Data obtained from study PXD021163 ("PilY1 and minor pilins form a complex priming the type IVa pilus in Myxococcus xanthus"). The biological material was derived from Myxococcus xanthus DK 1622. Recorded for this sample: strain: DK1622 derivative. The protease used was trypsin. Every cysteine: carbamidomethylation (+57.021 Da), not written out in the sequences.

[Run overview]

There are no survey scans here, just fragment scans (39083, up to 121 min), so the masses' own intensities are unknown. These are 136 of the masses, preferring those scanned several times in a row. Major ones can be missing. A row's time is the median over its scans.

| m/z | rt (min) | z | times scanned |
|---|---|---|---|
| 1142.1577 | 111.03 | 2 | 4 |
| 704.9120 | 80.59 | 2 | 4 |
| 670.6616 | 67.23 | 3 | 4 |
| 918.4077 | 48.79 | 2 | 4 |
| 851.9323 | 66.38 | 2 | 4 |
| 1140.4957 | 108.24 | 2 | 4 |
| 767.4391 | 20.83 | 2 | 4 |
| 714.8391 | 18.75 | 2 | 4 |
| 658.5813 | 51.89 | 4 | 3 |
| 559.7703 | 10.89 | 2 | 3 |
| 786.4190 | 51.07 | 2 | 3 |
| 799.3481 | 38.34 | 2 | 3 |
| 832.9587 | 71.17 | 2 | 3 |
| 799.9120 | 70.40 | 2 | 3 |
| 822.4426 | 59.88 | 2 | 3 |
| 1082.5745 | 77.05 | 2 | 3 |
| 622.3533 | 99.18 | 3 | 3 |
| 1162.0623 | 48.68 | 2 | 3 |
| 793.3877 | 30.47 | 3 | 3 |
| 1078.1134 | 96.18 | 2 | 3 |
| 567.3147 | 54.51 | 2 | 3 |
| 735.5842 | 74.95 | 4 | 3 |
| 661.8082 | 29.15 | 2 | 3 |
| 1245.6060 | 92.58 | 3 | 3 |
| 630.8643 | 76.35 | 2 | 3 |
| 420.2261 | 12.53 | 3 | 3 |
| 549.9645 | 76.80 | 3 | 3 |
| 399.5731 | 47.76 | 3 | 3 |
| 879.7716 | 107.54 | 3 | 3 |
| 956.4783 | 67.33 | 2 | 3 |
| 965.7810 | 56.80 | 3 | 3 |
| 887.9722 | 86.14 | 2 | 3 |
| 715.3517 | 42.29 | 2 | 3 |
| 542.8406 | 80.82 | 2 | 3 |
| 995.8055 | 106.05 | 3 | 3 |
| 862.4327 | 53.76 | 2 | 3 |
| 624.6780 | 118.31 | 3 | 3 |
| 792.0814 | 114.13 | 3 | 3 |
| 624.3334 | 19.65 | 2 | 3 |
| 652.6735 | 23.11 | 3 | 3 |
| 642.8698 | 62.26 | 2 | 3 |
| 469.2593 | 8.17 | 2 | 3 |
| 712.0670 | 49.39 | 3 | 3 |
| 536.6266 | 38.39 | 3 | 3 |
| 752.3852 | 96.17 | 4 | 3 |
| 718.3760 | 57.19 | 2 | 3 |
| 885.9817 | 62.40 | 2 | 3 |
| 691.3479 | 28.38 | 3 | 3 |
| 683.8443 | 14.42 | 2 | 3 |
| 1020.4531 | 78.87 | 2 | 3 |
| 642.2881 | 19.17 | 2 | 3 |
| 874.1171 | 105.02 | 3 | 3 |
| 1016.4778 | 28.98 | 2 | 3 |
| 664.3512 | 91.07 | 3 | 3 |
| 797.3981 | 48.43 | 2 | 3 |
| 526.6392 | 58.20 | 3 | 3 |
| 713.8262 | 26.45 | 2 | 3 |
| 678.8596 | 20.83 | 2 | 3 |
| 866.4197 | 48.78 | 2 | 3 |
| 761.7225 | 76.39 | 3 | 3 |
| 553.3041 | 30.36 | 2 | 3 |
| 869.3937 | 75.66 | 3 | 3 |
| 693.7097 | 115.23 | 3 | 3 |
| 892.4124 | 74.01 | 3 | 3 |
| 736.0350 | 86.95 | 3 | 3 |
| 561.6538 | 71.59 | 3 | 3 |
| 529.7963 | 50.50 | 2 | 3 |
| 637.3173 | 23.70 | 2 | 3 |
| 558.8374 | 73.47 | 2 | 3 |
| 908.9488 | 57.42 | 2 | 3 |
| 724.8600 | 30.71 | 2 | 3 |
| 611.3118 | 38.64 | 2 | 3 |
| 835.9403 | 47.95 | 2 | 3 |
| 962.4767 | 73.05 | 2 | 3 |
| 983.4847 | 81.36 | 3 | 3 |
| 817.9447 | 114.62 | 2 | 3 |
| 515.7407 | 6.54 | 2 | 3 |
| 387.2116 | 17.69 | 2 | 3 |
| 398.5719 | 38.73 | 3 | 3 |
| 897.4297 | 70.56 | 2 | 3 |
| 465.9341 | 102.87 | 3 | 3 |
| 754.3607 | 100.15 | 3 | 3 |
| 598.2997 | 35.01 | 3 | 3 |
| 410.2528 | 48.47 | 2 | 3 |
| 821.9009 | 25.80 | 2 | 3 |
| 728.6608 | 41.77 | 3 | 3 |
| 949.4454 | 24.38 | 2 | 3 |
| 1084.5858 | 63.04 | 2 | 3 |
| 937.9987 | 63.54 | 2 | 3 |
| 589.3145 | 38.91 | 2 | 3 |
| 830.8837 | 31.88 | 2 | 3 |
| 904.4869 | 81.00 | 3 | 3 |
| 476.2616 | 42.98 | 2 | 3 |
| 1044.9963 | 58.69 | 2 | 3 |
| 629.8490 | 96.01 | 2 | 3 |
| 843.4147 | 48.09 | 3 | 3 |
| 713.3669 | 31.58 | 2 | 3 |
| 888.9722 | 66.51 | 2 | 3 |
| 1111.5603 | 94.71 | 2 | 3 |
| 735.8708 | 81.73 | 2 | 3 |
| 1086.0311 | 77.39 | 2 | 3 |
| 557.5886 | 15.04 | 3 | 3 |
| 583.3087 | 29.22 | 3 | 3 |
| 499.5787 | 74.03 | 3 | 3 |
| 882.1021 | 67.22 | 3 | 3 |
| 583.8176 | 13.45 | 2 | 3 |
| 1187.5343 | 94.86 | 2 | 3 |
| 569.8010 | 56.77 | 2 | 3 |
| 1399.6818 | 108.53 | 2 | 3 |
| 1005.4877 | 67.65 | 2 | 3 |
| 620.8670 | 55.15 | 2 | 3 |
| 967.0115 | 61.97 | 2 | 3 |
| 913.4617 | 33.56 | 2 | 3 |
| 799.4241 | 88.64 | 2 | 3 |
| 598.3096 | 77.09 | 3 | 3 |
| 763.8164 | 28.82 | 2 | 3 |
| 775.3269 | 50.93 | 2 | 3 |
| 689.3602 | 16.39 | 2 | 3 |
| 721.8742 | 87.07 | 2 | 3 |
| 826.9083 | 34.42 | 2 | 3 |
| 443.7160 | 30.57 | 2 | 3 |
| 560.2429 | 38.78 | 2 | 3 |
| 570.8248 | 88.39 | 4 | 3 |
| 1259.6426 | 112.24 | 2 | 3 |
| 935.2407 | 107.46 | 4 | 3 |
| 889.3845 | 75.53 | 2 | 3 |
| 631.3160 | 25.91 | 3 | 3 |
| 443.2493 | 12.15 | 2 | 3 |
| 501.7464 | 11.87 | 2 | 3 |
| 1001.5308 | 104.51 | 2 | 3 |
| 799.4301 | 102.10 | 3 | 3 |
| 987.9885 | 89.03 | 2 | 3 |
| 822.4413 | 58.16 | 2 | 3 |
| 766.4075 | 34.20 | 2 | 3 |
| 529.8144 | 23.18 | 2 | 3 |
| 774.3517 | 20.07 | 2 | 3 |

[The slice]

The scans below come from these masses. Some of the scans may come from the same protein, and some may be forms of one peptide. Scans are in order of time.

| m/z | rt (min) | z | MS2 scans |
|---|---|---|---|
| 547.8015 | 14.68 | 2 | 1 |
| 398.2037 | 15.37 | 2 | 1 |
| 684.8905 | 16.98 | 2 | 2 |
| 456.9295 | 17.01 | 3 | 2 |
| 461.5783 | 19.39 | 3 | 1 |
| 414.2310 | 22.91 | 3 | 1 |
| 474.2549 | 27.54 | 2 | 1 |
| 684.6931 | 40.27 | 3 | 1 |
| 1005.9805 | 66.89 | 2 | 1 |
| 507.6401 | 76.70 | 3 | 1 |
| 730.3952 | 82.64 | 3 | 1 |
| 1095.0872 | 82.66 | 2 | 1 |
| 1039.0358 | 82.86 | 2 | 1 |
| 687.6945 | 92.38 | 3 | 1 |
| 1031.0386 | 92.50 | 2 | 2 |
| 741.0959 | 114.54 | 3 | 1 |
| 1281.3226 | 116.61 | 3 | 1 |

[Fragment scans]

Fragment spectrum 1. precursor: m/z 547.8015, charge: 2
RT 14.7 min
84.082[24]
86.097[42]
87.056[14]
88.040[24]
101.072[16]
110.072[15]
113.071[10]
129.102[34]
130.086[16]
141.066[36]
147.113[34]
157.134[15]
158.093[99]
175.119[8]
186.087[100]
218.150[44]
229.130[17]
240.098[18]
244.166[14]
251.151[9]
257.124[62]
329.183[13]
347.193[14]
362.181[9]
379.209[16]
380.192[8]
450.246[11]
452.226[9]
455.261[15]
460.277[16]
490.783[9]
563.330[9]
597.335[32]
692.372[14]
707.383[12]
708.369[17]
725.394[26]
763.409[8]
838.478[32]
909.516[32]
ID: NAAIQHIEAK - 99%
Source protein: Large ribosomal subunit protein bL19 (rplS, Q1D6I1)
Peaks accounted for:
147.113	y1
218.150	y2
347.193	y3
460.277	y4
597.335	y5
725.394	y6
838.478	y7
909.516	y8
455.261	y8++
490.783	y9++
186.087	b2
257.124	b3
129.102	y1-H2O
130.086	y1-NH3
329.183	y3-H2O
707.383	y6-H2O
708.369	y6-NH3
240.098	b3-NH3
87.056	a1
158.093	a2
229.130	a3
251.151	int(HI)
362.181	int(HIE-H2O)
379.209	int(IQH)
380.192	int(HIE)
450.246	int(AIQH)
84.082	K-NH3 immonium
86.097	L/I immonium
101.072	Q immonium
110.072	H immonium

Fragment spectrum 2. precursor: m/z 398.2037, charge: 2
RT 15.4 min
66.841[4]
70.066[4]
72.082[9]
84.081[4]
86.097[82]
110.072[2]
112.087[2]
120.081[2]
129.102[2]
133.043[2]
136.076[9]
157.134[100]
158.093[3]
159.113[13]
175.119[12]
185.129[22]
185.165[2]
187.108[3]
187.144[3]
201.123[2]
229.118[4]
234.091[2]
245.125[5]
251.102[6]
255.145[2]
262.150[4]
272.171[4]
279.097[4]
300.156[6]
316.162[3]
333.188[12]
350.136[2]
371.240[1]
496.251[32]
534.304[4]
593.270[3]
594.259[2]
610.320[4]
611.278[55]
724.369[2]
ID: ALDYASR - 99%
Source protein: Large ribosomal subunit protein bL20 (rplT, Q1D6E1)
Peaks accounted for:
175.119	y1
262.150	y2
333.188	y3
496.251	y4
611.278	y5
724.369	y6
185.129	b2
300.156	b3
158.093	y1-NH3
245.125	y2-NH3
316.162	y3-NH3
593.270	y5-H2O
157.134	a2
201.123	int(LD-CO)
229.118	int(LD)
251.102	int(DY-CO)
279.097	int(DY)
350.136	int(DYA)
86.097	L/I immonium
112.087	R-NH3 immonium
136.076	Y immonium

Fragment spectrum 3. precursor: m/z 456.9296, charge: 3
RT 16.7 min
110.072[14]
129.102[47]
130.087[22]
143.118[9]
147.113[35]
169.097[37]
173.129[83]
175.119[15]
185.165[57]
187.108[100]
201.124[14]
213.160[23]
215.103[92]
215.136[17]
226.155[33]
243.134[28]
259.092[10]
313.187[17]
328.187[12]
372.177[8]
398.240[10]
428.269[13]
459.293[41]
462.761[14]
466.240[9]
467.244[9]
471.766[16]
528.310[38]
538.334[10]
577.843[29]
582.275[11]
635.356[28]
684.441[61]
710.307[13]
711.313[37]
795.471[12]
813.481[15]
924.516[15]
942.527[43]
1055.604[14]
ID: VDVIEEPKPSKK - 99%
Source protein: Large ribosomal subunit protein bL19 (rplS, Q1D6I1)
Peaks accounted for:
147.113	y1
459.293	y4
684.441	y6
813.481	y7
942.527	y8
471.766	y8++
1055.604	y9
528.310	y9++
577.843	y10++
635.356	y11++
215.103	b2
129.102	y1-H2O
130.087	y1-NH3
795.471	y7-H2O
398.240	y7-H2O++
924.516	y8-H2O
462.761	y8-H2O++
187.108	a2
185.165	int(VI-CO)
213.160	int(VI)
226.155	int(PK)
243.134	int(IE)
259.092	int(EE)
313.187	int(KPS)
328.187	int(DVI)
372.177	int(IEE)
538.334	int(PKPSK)

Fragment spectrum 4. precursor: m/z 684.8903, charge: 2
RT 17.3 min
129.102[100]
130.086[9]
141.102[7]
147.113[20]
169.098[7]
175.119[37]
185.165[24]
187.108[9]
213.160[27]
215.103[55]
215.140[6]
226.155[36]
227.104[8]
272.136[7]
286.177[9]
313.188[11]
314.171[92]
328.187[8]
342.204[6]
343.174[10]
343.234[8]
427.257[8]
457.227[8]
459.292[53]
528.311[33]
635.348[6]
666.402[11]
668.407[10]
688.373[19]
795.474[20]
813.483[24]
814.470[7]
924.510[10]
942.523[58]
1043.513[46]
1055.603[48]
Same neutral mass as scan 3, in a different charge state. Shared peaks include that scan's b2, y1, y4, y7, y8, y9 and y9++.
ID: VDVIEEPKPSKK - 99%
Source protein: Large ribosomal subunit protein bL19 (rplS, Q1D6I1)
Peaks accounted for:
147.113	y1
459.292	y4
813.483	y7
942.523	y8
1055.603	y9
528.311	y9++
215.103	b2
314.171	b3
427.257	b4
129.102	y1-H2O
130.086	y1-NH3
795.474	y7-H2O
924.510	y8-H2O
187.108	a2
286.177	a3
185.165	int(VI-CO)
213.160	int(VI)
226.155	int(PK)
227.104	int(EP)
313.188	int(KPS)
328.187	int(DVI)
342.204	int(VIE)
457.227	int(DVIE)

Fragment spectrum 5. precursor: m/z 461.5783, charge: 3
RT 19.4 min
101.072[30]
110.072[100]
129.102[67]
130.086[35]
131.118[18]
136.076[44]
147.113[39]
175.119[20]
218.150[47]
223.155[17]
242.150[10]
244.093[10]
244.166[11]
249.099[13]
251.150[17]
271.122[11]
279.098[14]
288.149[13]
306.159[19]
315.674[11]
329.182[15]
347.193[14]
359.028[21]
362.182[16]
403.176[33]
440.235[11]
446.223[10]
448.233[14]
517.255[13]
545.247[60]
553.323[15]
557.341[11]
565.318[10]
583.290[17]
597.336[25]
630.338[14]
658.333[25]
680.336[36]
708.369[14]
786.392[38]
Compared with scan 1, the neutral mass is about 288.12 Da heavier. Recurring here: scan 1's y1, y2, y3 and y5. Moved by the same mass: that scan's b3 to 545.247 (b5 here).
ID: MRN[+0.9840]AAIQHIEAK - 99%
Source protein: Large ribosomal subunit protein bL19 (rplS, Q1D6I1)
Peaks accounted for:
147.113	y1
218.150	y2
347.193	y3
597.336	y5
288.149	b2
403.176	b3
545.247	b5
658.333	b6
786.392	b7
583.290	b10++
129.102	y1-H2O
130.086	y1-NH3
329.182	y3-H2O
708.369	y6-NH3
271.122	b2-NH3
517.255	a5
630.338	a6
223.155	int(HI-CO)
242.150	int(IQ)
251.150	int(HI)
101.072	Q immonium
110.072	H immonium

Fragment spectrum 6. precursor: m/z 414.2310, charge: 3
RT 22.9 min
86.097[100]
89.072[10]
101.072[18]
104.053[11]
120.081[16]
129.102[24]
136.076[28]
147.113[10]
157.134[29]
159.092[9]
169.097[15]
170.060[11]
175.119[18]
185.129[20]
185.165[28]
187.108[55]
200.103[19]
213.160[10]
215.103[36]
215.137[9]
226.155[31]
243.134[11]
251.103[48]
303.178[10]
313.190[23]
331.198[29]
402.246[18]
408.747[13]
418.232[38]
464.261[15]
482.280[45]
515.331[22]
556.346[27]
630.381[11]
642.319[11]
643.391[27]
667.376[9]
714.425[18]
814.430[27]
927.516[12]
Compared with scan 4, this peptide measures about 128.09 Da lighter. Shared peaks include that scan's b2 and y1. Shifted by that mass, divided by the ion's charge: scan 4's y4 to 331.198 (y3 here), y8 to 814.430 (y7 here), y9 to 927.516 (y8 here), y9++ to 464.261 (y8++ here).
ID: VDVIEEPKPSK - 99%
Source protein: Large ribosomal subunit protein bL19 (rplS, Q1D6I1)
Peaks accounted for:
147.113	y1
331.198	y3
556.346	y5
814.430	y7
927.516	y8
464.261	y8++
215.103	b2
129.102	y1-H2O
313.190	y3-H2O
667.376	y6-H2O
187.108	a2
86.097	L/I immonium

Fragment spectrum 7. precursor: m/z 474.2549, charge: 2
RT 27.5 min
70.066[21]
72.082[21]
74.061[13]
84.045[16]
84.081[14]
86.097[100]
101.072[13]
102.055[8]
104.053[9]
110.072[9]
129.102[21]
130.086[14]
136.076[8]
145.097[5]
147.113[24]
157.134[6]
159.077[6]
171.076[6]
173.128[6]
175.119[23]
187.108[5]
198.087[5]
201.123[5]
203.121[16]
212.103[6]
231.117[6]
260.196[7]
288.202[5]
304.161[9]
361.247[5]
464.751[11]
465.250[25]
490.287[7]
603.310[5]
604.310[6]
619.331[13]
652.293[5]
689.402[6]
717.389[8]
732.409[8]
ID: QSLEETLK - 99%
Source protein: Roadblock/LAMTOR2 domain-containing protein (MXAN_0803, Q1DE57)
Peaks accounted for:
147.113	y1
260.196	y2
361.247	y3
490.287	y4
619.331	y5
732.409	y6
129.102	y1-H2O
130.086	y1-NH3
198.087	b2-H2O
101.072	a1
465.250	precursor-H2O++
173.128	int(SL-CO)
201.123	int(SL)
74.061	T immonium
84.045	E-H2O immonium
84.081	K-NH3 immonium
86.097	L/I immonium
102.055	E immonium

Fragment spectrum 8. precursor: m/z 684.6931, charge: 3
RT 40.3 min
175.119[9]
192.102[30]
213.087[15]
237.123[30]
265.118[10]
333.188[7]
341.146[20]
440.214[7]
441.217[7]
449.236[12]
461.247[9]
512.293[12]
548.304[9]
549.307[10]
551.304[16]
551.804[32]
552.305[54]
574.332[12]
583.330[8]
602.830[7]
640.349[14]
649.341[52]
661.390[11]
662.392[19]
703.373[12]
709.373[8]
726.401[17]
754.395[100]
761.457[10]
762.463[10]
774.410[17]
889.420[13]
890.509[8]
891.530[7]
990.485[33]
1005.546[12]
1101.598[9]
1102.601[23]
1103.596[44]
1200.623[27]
ID: RAQGVAGNPPITDAELQSAR with an M+1 precursor - 90%
Source protein: WD domain G-beta repeat/PBS lyase HEAT-like repeat protein (MXAN_0142, Q1DFZ8)
Peaks accounted for:
175.119	y1
333.188	y3
461.247	y4
574.332	y5
703.373	y6
774.410	y7
990.485	y9
1200.623	y11
649.341	y12++
512.293	b5
583.330	b6
640.349	b7
754.395	b8
726.401	a8

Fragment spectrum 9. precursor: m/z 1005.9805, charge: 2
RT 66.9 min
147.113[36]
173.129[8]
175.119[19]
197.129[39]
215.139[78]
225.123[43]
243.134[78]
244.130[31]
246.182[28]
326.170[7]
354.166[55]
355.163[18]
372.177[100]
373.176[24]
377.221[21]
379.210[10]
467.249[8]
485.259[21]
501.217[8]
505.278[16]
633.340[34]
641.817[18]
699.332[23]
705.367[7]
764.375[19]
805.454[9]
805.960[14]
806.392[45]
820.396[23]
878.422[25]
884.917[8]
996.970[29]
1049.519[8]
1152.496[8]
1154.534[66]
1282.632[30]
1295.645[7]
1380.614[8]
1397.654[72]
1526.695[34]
ID: no peptide assigned
Part of the spectrum fits: EIELENKFENMGAQMVK/2 at m/z 1005.49, with y1 147.113, b2 243.134, y2 246.182, b3 372.177, y3 377.221, b4 485.259, y4 505.278, y6 633.340, y7 764.375, y8 878.422, y10 1154.534, y11 1282.632

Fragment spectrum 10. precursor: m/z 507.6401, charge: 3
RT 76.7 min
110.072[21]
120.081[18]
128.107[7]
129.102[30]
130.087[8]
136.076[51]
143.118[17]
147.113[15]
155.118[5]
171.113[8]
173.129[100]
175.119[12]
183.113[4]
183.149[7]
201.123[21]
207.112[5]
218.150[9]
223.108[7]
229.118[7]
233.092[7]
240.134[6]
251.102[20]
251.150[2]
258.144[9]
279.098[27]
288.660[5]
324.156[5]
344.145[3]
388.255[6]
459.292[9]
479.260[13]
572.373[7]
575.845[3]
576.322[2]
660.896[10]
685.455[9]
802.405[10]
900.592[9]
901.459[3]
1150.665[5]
ID: TVGLSYSKLIAGLAK - 99%
Source protein: Large ribosomal subunit protein bL20 (rplT, Q1D6E1)
Peaks accounted for:
147.113	y1
218.150	y2
388.255	y4
459.292	y5
572.373	y6
685.455	y7
900.592	y9
1150.665	y11
575.845	y11++
660.896	y13++
201.123	b2
258.144	b3
129.102	y1-H2O
130.087	y1-NH3
183.113	b2-H2O
240.134	b3-H2O
173.129	a2
143.118	int(GL-CO)
171.113	int(GL)
223.108	int(SY-CO)
233.092	int(SY-H2O)
251.102	int(SY)
136.076	Y immonium

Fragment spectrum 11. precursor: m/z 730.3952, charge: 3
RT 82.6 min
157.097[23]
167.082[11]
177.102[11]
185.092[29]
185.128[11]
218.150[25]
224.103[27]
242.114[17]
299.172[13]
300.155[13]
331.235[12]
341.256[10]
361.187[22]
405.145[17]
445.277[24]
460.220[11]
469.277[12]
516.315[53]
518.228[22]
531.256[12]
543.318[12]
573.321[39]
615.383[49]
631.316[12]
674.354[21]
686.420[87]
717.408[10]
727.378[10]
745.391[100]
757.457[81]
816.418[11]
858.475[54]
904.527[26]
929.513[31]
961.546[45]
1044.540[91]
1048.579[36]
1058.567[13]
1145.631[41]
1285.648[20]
ID: KVLSDMAIADPSGFAAVANIAK - 99%
Source protein: Large ribosomal subunit protein bL20 (rplT, Q1D6E1)
Peaks accounted for:
218.150	y2
331.235	y3
445.277	y4
516.315	y5
615.383	y6
686.420	y7
757.457	y8
904.527	y9
961.546	y10
1048.579	y11
1145.631	y12
573.321	y12++
341.256	b3
543.318	b5
674.354	b6
745.391	b7
858.475	b8
929.513	b9
1044.540	b10
1285.648	b13
727.378	b7-H2O
157.097	int(PS-CO)
167.082	int(PS-H2O)
185.092	int(PS)
185.128	int(AI)
224.103	int(PSG-H2O)
242.114	int(PSG)
299.172	int(ANI)
300.155	int(IAD)
405.145	int(SDMA)
460.220	int(PSGFA)
531.256	int(PSGFAA)

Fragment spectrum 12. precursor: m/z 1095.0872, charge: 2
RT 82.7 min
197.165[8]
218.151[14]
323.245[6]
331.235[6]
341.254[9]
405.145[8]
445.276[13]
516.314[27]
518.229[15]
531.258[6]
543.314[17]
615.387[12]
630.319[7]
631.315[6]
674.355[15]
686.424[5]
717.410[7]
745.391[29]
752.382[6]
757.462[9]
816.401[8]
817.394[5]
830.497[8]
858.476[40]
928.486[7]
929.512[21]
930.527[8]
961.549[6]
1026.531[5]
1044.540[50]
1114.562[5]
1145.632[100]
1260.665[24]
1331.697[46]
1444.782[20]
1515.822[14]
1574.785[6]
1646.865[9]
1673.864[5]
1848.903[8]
Same neutral mass as scan 11, in a different charge state and at about the same time. The peaks in common include that scan's y3, y4, y5, y6, y7, y8, y10 and y12.
ID: KVLSDMAIADPSGFAAVANIAK - 99%
Source protein: Large ribosomal subunit protein bL20 (rplT, Q1D6E1)
Peaks accounted for:
218.151	y2
331.235	y3
445.276	y4
516.314	y5
615.387	y6
686.424	y7
757.462	y8
961.549	y10
1145.632	y12
1260.665	y13
1331.697	y14
1444.782	y15
1515.822	y16
1646.865	y17
1848.903	y19
341.254	b3
543.314	b5
674.355	b6
745.391	b7
858.476	b8
929.512	b9
1044.540	b10
752.382	b15++
1574.785	b16
1673.864	b17
323.245	b3-H2O
1026.531	b10-H2O
405.145	int(SDMA)
531.258	int(PSGFAA)

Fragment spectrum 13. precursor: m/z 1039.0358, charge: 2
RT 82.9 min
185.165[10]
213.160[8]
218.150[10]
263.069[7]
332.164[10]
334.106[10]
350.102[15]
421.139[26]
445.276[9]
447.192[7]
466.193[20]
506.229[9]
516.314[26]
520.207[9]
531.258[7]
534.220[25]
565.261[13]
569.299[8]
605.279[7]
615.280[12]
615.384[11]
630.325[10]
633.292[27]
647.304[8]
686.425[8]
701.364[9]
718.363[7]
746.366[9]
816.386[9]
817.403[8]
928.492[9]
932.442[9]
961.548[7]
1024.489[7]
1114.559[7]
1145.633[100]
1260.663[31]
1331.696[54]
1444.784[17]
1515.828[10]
Relative to scan 12, the neutral mass is about 112.10 Da lighter. Recurring here: scan 12's y6, y7, y10, y12, y13, y14, y15 and y16. Shifted by that mass: that scan's b7 to 633.292 (b6 here), b8 to 746.366 (b7 here), b9 to 817.403 (b8 here), b10 to 932.442 (b9 here).
ID: VLSDM[+15.9949]AIADPSGFAAVANIAK - 99%
Source protein: Large ribosomal subunit protein bL20 (rplT, Q1D6E1)
Peaks accounted for:
218.150	y2
445.276	y4
516.314	y5
615.384	y6
686.425	y7
961.548	y10
1145.633	y12
1260.663	y13
1331.696	y14
1444.784	y15
1515.828	y16
213.160	b2
633.292	b6
746.366	b7
817.403	b8
932.442	b9
615.280	b6-H2O
185.165	a2
263.069	int(DM[+15.9949])
332.164	int(M[+15.9949]AI)
334.106	int(DM[+15.9949]A)
350.102	int(SDM[+15.9949])
421.139	int(SDM[+15.9949]A)
447.192	int(DM[+15.9949]AI)
531.258	int(PSGFAA)

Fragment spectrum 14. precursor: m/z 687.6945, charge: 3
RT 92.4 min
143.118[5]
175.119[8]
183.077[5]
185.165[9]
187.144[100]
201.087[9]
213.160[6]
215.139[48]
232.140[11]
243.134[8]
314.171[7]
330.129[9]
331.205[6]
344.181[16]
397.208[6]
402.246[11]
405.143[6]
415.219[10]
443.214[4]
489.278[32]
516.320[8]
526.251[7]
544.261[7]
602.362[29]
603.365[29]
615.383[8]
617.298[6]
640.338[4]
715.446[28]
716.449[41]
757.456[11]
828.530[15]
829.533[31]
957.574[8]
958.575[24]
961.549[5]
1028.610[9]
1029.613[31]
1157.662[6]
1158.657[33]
Relative to scan 13, this peptide measures about 16.00 Da lighter. The peaks in common include scan 13's b2, y5, y6 and y10. Moved by the same mass: that scan's b6 to 617.298.
ID: VLSDMAIADPSGFAAVANIAK - 90%
Source protein: Large ribosomal subunit protein bL20 (rplT, Q1D6E1)
Peaks accounted for:
516.320	y5
615.383	y6
757.456	y8
961.549	y10
213.160	b2
415.219	b4
617.298	b6
397.208	b4-H2O
185.165	a2
Likely interfering peptide: TLEAEILLSAVGR/2 at m/z 686.40, with y1 175.119, b2 215.139, y2 232.140, b3 344.181, y4 402.246, y5 489.278, b5 544.261, y6 602.362, y7 715.446, y8 828.530, y9 957.574, y10 1028.610

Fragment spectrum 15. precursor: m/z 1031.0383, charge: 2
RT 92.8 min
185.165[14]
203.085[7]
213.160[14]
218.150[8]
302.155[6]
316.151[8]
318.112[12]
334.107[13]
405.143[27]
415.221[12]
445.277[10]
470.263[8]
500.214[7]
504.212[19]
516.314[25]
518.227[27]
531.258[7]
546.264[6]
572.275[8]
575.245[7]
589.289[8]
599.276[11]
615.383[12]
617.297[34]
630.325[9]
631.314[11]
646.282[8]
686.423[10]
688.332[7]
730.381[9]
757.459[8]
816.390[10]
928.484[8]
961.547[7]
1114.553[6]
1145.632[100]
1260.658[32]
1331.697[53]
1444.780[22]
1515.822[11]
Same neutral mass as scan 14, at another charge and at about the same time. Recurring here: that scan's b2, b4, b6, y5, y6, y8 and y10.
ID: VLSDMAIADPSGFAAVANIAK - 99%
Source protein: Large ribosomal subunit protein bL20 (rplT, Q1D6E1)
Peaks accounted for:
218.150	y2
445.277	y4
516.314	y5
615.383	y6
686.423	y7
757.459	y8
961.547	y10
1145.632	y12
1260.658	y13
1331.697	y14
1444.780	y15
1515.822	y16
213.160	b2
415.221	b4
546.264	b5
617.297	b6
730.381	b7
185.165	a2
203.085	int(MA)
316.151	int(LSD)
318.112	int(DMA)
334.107	int(SDM)
405.143	int(SDMA)
531.258	int(PSGFAA)

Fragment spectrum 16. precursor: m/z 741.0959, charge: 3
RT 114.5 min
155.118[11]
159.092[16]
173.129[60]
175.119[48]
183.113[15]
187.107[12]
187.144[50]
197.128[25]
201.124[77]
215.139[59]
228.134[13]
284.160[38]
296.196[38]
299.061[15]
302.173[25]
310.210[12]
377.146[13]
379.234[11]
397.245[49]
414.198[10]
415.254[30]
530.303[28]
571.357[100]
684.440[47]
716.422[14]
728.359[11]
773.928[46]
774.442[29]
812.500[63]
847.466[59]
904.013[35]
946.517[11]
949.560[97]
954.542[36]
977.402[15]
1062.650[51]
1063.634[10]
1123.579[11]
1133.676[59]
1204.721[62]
ID: LSLTLFDNLAALHQLPLSVR - 99%
Source protein: Phosphatase, Ppx/GppA family (MXAN_6322, Q1CYS6)
Peaks accounted for:
175.119	y1
571.357	y5
684.440	y6
812.500	y7
949.560	y8
1062.650	y9
1133.676	y10
1204.721	y11
716.422	y13++
773.928	y14++
847.466	y15++
904.013	y16++
954.542	y17++
201.124	b2
415.254	b4
183.113	b2-H2O
296.196	b3-H2O
397.245	b4-H2O
173.129	a2
187.107	int(SV)
187.144	int(LT-CO)
197.128	int(LT-H2O)
215.139	int(LT)
228.134	int(NL)
284.160	int(SLT-H2O)
302.173	int(SLT)
377.146	int(FDN)
414.198	int(DNLA)

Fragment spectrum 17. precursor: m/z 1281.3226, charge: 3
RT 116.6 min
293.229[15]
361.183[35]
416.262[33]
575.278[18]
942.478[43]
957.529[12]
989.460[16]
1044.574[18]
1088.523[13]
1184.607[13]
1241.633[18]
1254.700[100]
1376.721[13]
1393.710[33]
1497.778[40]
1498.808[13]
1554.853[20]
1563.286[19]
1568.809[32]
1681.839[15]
ID: unassigned

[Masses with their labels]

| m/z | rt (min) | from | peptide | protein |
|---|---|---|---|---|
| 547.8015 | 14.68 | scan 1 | NAAIQHIEAK | rplS |
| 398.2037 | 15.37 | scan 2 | ALDYASR | rplT |
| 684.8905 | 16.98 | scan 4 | VDVIEEPKPSKK | rplS |
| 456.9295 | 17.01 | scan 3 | VDVIEEPKPSKK | rplS |
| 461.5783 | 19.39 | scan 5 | MRN[+0.9840]AAIQHIEAK | rplS |
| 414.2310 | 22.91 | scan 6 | VDVIEEPKPSK | rplS |
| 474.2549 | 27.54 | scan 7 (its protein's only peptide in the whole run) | QSLEETLK | Roadblock/LAMTOR2 domain-containing protein (Q1DE57) (rests on one peptide) |
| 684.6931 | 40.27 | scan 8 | RAQGVAGNPPITDAELQSAR with an M+1 precursor | WD domain G-beta repeat/PBS lyase HEAT-like repeat protein (Q1DFZ8) |
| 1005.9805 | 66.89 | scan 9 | unknown | - |
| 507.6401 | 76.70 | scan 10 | TVGLSYSKLIAGLAK | rplT |
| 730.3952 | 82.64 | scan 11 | KVLSDMAIADPSGFAAVANIAK | rplT |
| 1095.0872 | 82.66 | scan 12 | KVLSDMAIADPSGFAAVANIAK | rplT |
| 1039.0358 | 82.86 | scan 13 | VLSDM[+15.9949]AIADPSGFAAVANIAK | rplT |
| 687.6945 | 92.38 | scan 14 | VLSDMAIADPSGFAAVANIAK | rplT |
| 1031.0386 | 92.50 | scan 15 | VLSDMAIADPSGFAAVANIAK | rplT |
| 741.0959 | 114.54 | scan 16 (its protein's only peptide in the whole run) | LSLTLFDNLAALHQLPLSVR | Phosphatase, Ppx/GppA family (Q1CYS6) (rests on one peptide) |
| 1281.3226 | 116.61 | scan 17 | unknown | - |

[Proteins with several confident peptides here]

- Scans 1, 3, 4, 5 and 6: 4 peptides of Large ribosomal subunit protein bL19 (rplS, Q1D6I1). These scans cover residues 1-12 and 111-122 of its 127 residues.
- Scans 2, 10, 11, 12, 13, 14 and 15: 4 peptides of Large ribosomal subunit protein bL20 (rplT, Q1D6E1). These scans cover residues 41-47, 70-84 and 92-113 of its 115 residues.